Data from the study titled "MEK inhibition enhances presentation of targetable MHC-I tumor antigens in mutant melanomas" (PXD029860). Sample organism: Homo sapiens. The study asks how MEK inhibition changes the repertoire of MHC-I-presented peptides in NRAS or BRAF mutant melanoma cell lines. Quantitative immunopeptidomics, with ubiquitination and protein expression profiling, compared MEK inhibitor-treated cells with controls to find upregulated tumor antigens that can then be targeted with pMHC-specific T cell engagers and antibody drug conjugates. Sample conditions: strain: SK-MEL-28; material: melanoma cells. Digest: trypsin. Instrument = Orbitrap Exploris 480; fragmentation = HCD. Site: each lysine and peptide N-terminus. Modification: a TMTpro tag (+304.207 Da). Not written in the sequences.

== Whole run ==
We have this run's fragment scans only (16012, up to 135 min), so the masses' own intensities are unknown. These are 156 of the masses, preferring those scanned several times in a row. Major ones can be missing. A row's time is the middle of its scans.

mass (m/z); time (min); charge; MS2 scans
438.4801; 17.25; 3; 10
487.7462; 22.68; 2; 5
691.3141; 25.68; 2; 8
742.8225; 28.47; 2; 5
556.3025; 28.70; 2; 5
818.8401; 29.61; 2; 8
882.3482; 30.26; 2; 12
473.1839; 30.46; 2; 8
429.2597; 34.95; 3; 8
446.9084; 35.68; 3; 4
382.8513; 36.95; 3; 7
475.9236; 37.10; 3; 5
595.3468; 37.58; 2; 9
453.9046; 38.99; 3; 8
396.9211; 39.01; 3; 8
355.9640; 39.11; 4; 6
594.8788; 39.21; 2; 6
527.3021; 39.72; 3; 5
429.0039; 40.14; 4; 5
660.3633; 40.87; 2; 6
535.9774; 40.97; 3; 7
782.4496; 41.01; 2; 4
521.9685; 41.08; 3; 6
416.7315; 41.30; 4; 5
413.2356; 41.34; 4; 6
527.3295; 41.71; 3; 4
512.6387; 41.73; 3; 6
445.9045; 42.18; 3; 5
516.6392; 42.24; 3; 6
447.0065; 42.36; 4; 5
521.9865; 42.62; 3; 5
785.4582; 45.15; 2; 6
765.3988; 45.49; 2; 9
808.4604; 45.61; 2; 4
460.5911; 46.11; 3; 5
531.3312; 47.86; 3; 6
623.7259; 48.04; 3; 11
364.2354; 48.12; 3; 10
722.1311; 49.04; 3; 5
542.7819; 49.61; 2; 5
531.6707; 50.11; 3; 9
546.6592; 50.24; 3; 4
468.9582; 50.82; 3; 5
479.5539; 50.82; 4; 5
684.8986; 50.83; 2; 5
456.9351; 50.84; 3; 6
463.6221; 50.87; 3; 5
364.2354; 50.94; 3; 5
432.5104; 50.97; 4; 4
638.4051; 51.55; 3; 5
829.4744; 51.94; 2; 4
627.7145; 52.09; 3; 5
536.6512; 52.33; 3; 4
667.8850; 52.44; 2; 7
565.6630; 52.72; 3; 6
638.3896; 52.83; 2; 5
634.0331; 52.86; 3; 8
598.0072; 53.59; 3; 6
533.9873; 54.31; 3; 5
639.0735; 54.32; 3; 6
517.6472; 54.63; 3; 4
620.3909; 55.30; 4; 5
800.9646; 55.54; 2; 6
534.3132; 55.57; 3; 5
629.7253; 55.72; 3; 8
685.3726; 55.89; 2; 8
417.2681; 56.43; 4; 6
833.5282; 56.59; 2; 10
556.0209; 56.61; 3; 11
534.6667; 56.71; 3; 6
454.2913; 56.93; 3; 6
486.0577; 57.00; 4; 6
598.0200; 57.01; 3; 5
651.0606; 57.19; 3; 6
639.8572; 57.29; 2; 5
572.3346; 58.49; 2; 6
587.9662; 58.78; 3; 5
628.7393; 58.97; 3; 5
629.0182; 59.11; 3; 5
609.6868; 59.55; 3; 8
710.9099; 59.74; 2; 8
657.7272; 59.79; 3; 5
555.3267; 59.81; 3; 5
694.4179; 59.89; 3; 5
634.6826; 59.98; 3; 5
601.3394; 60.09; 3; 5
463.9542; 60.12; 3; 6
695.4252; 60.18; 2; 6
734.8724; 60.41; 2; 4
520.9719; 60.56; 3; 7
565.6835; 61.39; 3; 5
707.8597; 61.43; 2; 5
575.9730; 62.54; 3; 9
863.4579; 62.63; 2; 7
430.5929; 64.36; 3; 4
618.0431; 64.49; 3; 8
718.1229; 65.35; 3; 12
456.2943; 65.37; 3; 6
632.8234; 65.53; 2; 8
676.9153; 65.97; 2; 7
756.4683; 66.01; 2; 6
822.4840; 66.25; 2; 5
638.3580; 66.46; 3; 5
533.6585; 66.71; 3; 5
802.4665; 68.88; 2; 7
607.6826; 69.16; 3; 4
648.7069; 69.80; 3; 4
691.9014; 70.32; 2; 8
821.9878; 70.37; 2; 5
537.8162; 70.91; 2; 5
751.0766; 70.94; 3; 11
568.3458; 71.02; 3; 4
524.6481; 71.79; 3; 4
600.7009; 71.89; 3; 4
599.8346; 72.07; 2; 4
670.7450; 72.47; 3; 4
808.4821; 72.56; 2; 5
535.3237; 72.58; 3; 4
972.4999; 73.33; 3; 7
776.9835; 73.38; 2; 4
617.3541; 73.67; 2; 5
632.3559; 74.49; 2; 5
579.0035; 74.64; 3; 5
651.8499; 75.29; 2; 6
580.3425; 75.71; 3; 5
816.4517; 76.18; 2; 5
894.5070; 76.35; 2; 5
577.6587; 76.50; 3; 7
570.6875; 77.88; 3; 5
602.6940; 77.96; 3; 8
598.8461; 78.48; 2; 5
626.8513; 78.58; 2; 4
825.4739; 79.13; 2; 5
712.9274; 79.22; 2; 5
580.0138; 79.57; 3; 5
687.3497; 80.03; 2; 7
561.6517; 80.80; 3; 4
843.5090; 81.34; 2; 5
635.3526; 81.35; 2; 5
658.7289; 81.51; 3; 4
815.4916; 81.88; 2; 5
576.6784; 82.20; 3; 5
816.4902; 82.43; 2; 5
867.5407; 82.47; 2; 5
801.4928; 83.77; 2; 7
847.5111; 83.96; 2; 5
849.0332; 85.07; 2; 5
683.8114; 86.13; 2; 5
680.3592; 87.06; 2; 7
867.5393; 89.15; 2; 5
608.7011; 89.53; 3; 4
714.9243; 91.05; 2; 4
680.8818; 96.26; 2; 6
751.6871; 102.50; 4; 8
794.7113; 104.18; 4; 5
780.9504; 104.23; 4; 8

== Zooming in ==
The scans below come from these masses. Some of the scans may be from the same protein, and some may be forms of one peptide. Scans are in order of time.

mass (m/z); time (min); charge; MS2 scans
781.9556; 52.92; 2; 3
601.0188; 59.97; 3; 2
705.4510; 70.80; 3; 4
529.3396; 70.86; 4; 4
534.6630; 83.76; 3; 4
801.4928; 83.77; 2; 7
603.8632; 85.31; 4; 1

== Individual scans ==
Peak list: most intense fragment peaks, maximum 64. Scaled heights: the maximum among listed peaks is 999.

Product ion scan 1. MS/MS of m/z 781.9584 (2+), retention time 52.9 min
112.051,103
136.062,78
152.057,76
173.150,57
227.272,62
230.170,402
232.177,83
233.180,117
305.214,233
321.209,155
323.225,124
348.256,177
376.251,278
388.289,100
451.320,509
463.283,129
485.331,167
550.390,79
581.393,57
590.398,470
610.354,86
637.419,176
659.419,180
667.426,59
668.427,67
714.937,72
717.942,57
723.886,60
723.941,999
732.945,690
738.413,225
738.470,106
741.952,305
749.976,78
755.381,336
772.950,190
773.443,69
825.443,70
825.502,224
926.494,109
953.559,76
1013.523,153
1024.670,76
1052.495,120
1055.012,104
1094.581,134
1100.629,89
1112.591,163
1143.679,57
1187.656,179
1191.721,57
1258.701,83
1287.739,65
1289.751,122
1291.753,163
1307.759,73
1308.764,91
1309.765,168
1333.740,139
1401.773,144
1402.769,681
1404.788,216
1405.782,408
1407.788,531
Explained peaks:
m/z 451.320: y1
m/z 550.390: y2
m/z 637.419: y3
m/z 738.470: y4
m/z 825.502: y5
m/z 953.559: y6
m/z 1100.629: y7
m/z 1187.656: y8
m/z 376.251: b1
m/z 463.283: b2
m/z 610.354: b3
m/z 738.413: b4
m/z 825.443: b5
m/z 926.494: b6
m/z 1013.523: b7
m/z 1112.591: b8
m/z 1094.581: b8-H2O
m/z 348.256: a1
m/z 772.950: precursor-H2O^2
m/z 773.443: precursor-NH3^2
m/z 305.214: tag ion
Peptide matches:
- ASFQSTSVK | 0.99

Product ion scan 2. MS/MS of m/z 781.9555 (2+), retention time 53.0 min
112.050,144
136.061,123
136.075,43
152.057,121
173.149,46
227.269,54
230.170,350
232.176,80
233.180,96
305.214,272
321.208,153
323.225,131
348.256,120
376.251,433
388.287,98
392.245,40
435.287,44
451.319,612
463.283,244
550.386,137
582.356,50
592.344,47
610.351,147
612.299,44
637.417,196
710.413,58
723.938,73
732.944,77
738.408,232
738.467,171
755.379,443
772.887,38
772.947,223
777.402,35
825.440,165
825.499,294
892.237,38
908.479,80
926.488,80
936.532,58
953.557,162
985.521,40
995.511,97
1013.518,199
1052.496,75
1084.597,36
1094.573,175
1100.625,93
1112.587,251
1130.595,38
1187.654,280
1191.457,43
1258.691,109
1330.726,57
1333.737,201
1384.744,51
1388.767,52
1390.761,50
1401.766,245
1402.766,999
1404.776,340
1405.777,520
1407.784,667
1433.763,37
The same precursor as scan 1 and at about the same time. Shared peaks include that scan's y1, y2, y3, y4, y5, y6, y7 and y8.
Explained peaks:
m/z 451.319: y1
m/z 550.386: y2
m/z 637.417: y3
m/z 738.467: y4
m/z 825.499: y5
m/z 953.557: y6
m/z 1100.625: y7
m/z 1187.654: y8
m/z 376.251: b1
m/z 463.283: b2
m/z 610.351: b3
m/z 738.408: b4
m/z 825.440: b5
m/z 926.488: b6
m/z 1013.518: b7
m/z 1112.587: b8
m/z 936.532: y6-NH3
m/z 592.344: b3-H2O
m/z 908.479: b6-H2O
m/z 995.511: b7-H2O
m/z 1094.573: b8-H2O
m/z 348.256: a1
m/z 435.287: a2
m/z 582.356: a3
m/z 710.413: a4
m/z 985.521: a7
m/z 1084.597: a8
m/z 772.947: precursor-H2O^2
m/z 305.214: tag ion
Peptide matches:
- ASFQSTSVK | 0.99

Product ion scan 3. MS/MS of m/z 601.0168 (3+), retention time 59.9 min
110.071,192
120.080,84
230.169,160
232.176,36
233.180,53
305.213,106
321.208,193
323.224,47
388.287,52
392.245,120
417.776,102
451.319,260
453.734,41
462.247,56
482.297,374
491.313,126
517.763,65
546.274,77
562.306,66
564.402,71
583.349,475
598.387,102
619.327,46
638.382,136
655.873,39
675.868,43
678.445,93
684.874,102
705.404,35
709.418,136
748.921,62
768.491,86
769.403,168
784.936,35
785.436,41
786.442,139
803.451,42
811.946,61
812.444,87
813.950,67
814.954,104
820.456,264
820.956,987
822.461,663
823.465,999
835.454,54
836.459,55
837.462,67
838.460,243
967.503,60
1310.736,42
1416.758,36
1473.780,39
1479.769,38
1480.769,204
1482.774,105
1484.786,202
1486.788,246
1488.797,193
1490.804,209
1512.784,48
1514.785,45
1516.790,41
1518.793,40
Explained peaks:
m/z 451.319: y1
m/z 564.402: y2
m/z 678.445: y3
m/z 417.776: y4^2
m/z 482.297: y5^2
m/z 1310.736: y8
m/z 655.873: y8^2
m/z 705.404: y9^2
m/z 392.245: b1
m/z 491.313: b2
m/z 638.382: b3
m/z 709.418: b4
m/z 838.460: b5
m/z 967.503: b6
m/z 562.306: b7^2
m/z 619.327: b8^2
m/z 675.868: b9^2
m/z 820.456: b5-H2O
m/z 120.080: imm. F
m/z 305.213: tag ion
Peptide matches:
- SVFAEERNLK | 0.99

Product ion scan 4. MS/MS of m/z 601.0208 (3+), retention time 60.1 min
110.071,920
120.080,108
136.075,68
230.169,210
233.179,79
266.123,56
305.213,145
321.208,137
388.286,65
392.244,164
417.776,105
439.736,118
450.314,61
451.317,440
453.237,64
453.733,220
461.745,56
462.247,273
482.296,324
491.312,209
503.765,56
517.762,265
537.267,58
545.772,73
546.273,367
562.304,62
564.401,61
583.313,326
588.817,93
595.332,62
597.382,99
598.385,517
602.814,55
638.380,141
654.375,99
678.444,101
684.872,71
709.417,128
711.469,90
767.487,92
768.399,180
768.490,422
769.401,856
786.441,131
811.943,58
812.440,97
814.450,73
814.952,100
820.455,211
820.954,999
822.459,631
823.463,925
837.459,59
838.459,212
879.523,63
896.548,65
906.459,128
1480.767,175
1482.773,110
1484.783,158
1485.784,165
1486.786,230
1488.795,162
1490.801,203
Same precursor as scan 3 and at about the same time. Recurring here: scan 3's b4, b5, b7^2, y1, y2, y3, y4^2 and y5^2.
Explained peaks:
m/z 451.317: y1
m/z 564.401: y2
m/z 678.444: y3
m/z 417.776: y4^2
m/z 482.296: y5^2
m/z 392.244: b1
m/z 491.312: b2
m/z 638.380: b3
m/z 709.417: b4
m/z 838.459: b5
m/z 562.304: b7^2
m/z 820.455: b5-H2O
m/z 120.080: imm. F
m/z 305.213: tag ion
Peptide matches:
- SVFAEERNLK | 0.99

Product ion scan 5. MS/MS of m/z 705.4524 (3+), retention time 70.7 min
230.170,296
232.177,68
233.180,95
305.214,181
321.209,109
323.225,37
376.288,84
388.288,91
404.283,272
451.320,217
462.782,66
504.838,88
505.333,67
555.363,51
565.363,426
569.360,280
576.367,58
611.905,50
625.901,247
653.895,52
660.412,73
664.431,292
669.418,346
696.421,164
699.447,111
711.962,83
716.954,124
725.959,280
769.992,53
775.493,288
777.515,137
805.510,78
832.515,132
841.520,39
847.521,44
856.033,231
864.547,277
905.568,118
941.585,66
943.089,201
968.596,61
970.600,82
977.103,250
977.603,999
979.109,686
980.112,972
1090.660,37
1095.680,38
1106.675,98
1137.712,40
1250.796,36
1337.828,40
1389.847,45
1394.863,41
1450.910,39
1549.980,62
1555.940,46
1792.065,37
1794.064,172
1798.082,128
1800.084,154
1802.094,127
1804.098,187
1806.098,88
Explained peaks:
m/z 451.320: y1
m/z 565.363: y2
m/z 664.431: y3
m/z 777.515: y4
m/z 864.547: y5
m/z 1106.675: y7
m/z 769.992: y8^2
m/z 805.510: y9^2
m/z 856.033: y10^2
m/z 404.283: b1
m/z 505.333: b2
m/z 576.367: b3
m/z 504.838: b4^2
m/z 1137.712: b5
m/z 569.360: b5^2
m/z 1250.796: b6
m/z 625.901: b6^2
m/z 1337.828: b7
m/z 669.418: b7^2
m/z 1450.910: b8
m/z 725.959: b8^2
m/z 1549.980: b9
m/z 775.493: b9^2
m/z 832.515: b10^2
m/z 847.521: y5-NH3
m/z 660.412: b7-H2O^2
m/z 716.954: b8-H2O^2
m/z 376.288: a1
m/z 699.447: precursor-H2O^3
m/z 305.214: tag ion
Peptide matches:
- VTAKELSLVNK | 0.99

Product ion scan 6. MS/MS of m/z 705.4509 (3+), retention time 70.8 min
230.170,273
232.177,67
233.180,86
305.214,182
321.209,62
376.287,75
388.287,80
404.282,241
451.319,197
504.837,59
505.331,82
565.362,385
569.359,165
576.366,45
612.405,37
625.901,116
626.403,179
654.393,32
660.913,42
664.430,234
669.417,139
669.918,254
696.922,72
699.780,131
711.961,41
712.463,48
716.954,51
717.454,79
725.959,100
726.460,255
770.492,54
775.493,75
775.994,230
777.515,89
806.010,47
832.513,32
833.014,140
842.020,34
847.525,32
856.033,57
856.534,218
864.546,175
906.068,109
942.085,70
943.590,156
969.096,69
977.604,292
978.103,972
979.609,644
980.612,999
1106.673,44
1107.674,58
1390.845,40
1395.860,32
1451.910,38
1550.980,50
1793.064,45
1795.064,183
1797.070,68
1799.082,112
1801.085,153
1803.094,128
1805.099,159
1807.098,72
The same precursor as scan 5 and at about the same time. Shared peaks include that scan's b10^2, y1, y2, y3, y4, y5, y7 and y10^2.
Explained peaks:
m/z 451.319: y1
m/z 565.362: y2
m/z 664.430: y3
m/z 777.515: y4
m/z 864.546: y5
m/z 1106.673: y7
m/z 856.033: y10^2
m/z 404.282: b1
m/z 505.331: b2
m/z 576.366: b3
m/z 504.837: b4^2
m/z 569.359: b5^2
m/z 625.901: b6^2
m/z 669.417: b7^2
m/z 725.959: b8^2
m/z 775.493: b9^2
m/z 832.513: b10^2
m/z 847.525: y5-NH3
m/z 716.954: b8-H2O^2
m/z 376.287: a1
m/z 699.780: precursor-NH3^3
m/z 305.214: tag ion
m/z 717.454: b8-H2O^2 M+1
m/z 1107.674: y7 M+1
Peptide matches:
- VTAKELSLVNK | 0.99

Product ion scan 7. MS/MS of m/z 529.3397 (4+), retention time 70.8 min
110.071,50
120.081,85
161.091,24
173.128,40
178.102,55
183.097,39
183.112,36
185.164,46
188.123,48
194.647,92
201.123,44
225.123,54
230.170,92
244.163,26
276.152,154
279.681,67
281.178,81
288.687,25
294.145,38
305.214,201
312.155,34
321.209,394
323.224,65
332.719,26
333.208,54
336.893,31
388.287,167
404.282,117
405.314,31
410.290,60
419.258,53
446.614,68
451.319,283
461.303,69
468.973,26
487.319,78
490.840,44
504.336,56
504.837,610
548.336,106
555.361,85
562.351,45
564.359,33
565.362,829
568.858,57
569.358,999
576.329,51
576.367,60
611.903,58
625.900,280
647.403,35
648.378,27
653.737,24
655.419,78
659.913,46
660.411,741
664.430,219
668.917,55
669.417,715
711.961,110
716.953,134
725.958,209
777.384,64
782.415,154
The same neutral mass as scan 6, at another charge and at about the same time. Recurring here: that scan's b4^2, b5^2, b6^2, b7^2, b8^2, y1, y2 and y3.
Explained peaks:
m/z 451.319: y1
m/z 565.362: y2
m/z 664.430: y3
m/z 332.719: y3^2
m/z 404.282: b1
m/z 576.367: b3
m/z 504.837: b4^2
m/z 569.358: b5^2
m/z 625.900: b6^2
m/z 669.417: b7^2
m/z 725.958: b8^2
m/z 548.336: y2-NH3
m/z 647.403: y3-NH3
m/z 487.319: b2-H2O
m/z 660.411: b7-H2O^2
m/z 716.953: b8-H2O^2
m/z 173.128: internal-LS-CO
m/z 183.112: internal-LS-H2O
m/z 201.123: internal-LS
m/z 562.351: internal-KE
m/z 305.214: tag ion
Peptide matches:
- VTAKELSLVNK | 0.99

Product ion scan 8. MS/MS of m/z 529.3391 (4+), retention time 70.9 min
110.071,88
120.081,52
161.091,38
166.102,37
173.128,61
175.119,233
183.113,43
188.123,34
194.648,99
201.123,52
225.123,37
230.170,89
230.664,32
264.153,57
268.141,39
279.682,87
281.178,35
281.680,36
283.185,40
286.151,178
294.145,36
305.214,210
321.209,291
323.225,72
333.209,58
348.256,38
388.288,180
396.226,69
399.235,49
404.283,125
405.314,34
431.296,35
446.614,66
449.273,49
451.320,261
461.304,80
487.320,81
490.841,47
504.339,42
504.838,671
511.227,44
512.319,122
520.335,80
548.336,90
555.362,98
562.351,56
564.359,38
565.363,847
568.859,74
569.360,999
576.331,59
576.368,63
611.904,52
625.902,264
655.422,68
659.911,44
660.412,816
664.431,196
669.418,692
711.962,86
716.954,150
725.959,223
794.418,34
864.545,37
The same precursor as scan 7 and at about the same time. The peaks in common include scan 7's b4^2, b5^2, b6^2, b7^2, b8^2, y1, y2 and y3.
Explained peaks:
m/z 451.320: y1
m/z 565.363: y2
m/z 283.185: y2^2
m/z 664.431: y3
m/z 864.545: y5
m/z 404.283: b1
m/z 576.368: b3
m/z 504.838: b4^2
m/z 569.360: b5^2
m/z 625.902: b6^2
m/z 669.418: b7^2
m/z 725.959: b8^2
m/z 548.336: y2-NH3
m/z 487.320: b2-H2O
m/z 660.412: b7-H2O^2
m/z 716.954: b8-H2O^2
m/z 173.128: internal-LS-CO
m/z 183.113: internal-LS-H2O
m/z 201.123: internal-LS
m/z 562.351: internal-KE
m/z 305.214: tag ion
Peptide matches:
- VTAKELSLVNK | 0.99

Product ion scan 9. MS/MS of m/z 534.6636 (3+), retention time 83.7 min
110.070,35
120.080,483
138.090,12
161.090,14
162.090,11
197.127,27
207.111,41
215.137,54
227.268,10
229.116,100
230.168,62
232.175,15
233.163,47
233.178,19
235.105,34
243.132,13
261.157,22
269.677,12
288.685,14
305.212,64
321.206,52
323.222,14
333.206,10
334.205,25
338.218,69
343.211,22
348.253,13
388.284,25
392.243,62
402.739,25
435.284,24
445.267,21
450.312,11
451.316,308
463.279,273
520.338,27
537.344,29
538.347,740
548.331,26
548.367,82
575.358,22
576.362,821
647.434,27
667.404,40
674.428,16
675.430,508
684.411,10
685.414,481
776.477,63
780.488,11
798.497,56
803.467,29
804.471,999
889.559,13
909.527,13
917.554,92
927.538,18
Explained peaks:
m/z 451.316: y1
m/z 538.347: y2
m/z 269.677: y2^2
m/z 685.414: y3
m/z 343.211: y3^2
m/z 798.497: y4
m/z 927.538: y5
m/z 392.243: b1
m/z 463.279: b2
m/z 576.362: b3
m/z 675.430: b4
m/z 804.471: b5
m/z 917.554: b6
m/z 520.338: y2-H2O
m/z 667.404: y3-H2O
m/z 334.205: y3-H2O^2
m/z 780.488: y4-H2O
m/z 909.527: y5-H2O
m/z 445.267: b2-H2O
m/z 435.284: a2
m/z 548.367: a3
m/z 647.434: a4
m/z 776.477: a5
m/z 889.559: a6
m/z 207.111: internal-FS-CO
m/z 215.137: internal-EI-CO
m/z 229.116: internal-VE
m/z 233.163: internal-IF-CO
m/z 235.105: internal-FS
m/z 243.132: internal-EI
m/z 261.157: internal-IF
m/z 120.080: imm. F
m/z 305.212: tag ion
Peptide matches:
- SAIVEIFSK | 0.99

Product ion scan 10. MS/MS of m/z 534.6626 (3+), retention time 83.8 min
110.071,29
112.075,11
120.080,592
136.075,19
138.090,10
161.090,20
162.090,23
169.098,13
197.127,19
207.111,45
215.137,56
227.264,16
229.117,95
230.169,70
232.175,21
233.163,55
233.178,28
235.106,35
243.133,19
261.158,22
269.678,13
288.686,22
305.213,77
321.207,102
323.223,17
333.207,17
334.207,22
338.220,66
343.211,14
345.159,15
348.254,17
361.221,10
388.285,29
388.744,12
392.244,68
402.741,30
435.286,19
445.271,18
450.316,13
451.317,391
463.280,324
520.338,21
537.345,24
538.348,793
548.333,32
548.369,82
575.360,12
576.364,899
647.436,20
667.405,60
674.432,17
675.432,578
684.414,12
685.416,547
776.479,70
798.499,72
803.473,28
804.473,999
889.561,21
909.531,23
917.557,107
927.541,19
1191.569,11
Same precursor as scan 9 and at about the same time. Shared peaks include that scan's b6, y1, y2, y2^2, y3, y3^2, y4 and y5.
Explained peaks:
m/z 451.317: y1
m/z 538.348: y2
m/z 269.678: y2^2
m/z 685.416: y3
m/z 343.211: y3^2
m/z 798.499: y4
m/z 927.541: y5
m/z 392.244: b1
m/z 463.280: b2
m/z 576.364: b3
m/z 675.432: b4
m/z 804.473: b5
m/z 917.557: b6
m/z 520.338: y2-H2O
m/z 667.405: y3-H2O
m/z 334.207: y3-H2O^2
m/z 909.531: y5-H2O
m/z 445.271: b2-H2O
m/z 435.286: a2
m/z 548.369: a3
m/z 647.436: a4
m/z 776.479: a5
m/z 889.561: a6
m/z 207.111: internal-FS-CO
m/z 215.137: internal-EI-CO
m/z 229.117: internal-VE
m/z 233.163: internal-IF-CO
m/z 235.106: internal-FS
m/z 243.133: internal-EI
m/z 261.158: internal-IF
m/z 120.080: imm. F
m/z 305.213: tag ion
Peptide matches:
- SAIVEIFSK | 0.99

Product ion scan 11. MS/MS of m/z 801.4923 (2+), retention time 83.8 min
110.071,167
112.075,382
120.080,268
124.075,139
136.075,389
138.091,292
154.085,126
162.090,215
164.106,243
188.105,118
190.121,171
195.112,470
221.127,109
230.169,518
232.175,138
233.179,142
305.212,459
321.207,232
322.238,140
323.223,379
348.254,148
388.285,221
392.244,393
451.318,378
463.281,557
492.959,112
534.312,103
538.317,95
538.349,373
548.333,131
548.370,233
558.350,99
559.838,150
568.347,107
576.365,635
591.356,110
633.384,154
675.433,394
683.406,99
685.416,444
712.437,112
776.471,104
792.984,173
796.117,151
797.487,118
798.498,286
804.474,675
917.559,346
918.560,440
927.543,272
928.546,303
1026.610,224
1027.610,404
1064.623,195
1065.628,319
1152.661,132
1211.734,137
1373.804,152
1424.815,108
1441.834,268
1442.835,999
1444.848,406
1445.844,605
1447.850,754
The same neutral mass as scan 9, in a different charge state and at about the same time. Recurring here: scan 9's b4, b5, b6, y1, y2, y3, y4 and y5.
Explained peaks:
m/z 451.318: y1
m/z 538.349: y2
m/z 685.416: y3
m/z 798.498: y4
m/z 927.543: y5
m/z 1026.610: y6
m/z 392.244: b1
m/z 463.281: b2
m/z 576.365: b3
m/z 675.433: b4
m/z 804.474: b5
m/z 917.559: b6
m/z 1064.623: b7
m/z 558.350: b3-H2O
m/z 548.370: a3
m/z 120.080: imm. F
m/z 305.212: tag ion
m/z 928.546: y5 M+1
Peptide matches:
- SAIVEIFSK | 0.99

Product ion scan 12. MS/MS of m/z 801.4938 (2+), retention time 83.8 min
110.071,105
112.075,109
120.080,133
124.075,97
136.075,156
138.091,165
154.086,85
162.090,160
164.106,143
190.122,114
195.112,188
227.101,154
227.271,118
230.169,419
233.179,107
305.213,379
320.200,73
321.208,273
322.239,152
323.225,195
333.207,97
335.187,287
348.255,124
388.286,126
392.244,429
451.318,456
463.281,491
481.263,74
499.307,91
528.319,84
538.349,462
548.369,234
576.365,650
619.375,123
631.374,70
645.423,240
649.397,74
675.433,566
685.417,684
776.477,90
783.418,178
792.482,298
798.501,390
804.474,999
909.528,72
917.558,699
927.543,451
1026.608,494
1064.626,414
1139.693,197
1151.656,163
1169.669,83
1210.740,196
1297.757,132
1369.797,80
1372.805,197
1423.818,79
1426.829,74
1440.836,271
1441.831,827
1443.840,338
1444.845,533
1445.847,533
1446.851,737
The same precursor as scan 11 and at about the same time. Shared peaks include that scan's b6, b7, y1, y2, y3, y4, y5 and y6.
Explained peaks:
m/z 451.318: y1
m/z 538.349: y2
m/z 685.417: y3
m/z 798.501: y4
m/z 927.543: y5
m/z 1026.608: y6
m/z 1139.693: y7
m/z 1210.740: y8
m/z 392.244: b1
m/z 463.281: b2
m/z 576.365: b3
m/z 675.433: b4
m/z 804.474: b5
m/z 917.558: b6
m/z 1064.626: b7
m/z 1151.656: b8
m/z 909.528: y5-H2O
m/z 548.369: a3
m/z 776.477: a5
m/z 792.482: precursor-H2O^2
m/z 120.080: imm. F
m/z 305.213: tag ion
Peptide matches:
- SAIVEIFSK | 0.99

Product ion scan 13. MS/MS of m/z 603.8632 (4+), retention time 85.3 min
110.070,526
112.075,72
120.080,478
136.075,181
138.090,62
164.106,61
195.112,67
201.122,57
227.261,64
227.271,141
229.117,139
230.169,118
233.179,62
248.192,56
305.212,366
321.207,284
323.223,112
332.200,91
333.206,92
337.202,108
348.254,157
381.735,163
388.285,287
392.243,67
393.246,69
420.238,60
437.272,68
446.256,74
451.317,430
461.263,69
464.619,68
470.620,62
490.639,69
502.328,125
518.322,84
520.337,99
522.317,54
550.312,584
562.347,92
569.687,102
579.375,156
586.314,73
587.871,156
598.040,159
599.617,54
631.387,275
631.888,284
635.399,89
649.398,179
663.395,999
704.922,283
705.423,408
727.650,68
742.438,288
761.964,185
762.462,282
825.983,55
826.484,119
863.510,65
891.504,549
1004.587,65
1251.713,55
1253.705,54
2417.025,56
Explained peaks:
m/z 451.317: y1
m/z 579.375: y2
m/z 742.438: y3
m/z 587.871: y4^2
m/z 631.387: y5^2
m/z 704.922: y6^2
m/z 825.983: y8^2
m/z 392.243: b1
m/z 550.312: b3
m/z 663.395: b4
m/z 762.462: b5
m/z 891.504: b6
m/z 1004.587: b7
m/z 562.347: y2-NH3
m/z 461.263: b2-H2O
m/z 522.317: a3
m/z 635.399: a4
m/z 863.510: a6
m/z 201.122: internal-VE-CO
m/z 229.117: internal-VE
m/z 502.328: internal-SK-H2O
m/z 520.337: internal-SK
m/z 120.080: imm. F
m/z 136.075: imm. Y
m/z 305.212: tag ion
m/z 631.888: y5^2 M+1
m/z 705.423: y6^2 M+1
Peptide matches:
- SSAIVEIFSKYQK | 0.99

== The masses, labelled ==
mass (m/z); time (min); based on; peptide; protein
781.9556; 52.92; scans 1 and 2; ASFQSTSVK; LIMA1
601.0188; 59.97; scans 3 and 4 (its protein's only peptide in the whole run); SVFAEERNLK; ZNF638 (rests on one peptide)
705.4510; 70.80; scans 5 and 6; VTAKELSLVNK; LIMA1
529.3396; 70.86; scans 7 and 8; VTAKELSLVNK; LIMA1
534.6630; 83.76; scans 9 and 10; SAIVEIFSK; LIMA1
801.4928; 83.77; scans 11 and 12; SAIVEIFSK; LIMA1
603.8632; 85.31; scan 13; SSAIVEIFSKYQK; LIMA1

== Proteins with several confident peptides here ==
- Scans 1, 2, 5, 6, 7, 8, 9, 10, 11, 12 and 13: 4 peptides of LIM domain and actin-binding protein 1 (LIMA1, Q9UHB6). These scans cover residues 18-28, 31-43 and 595-603 of its 759 residues.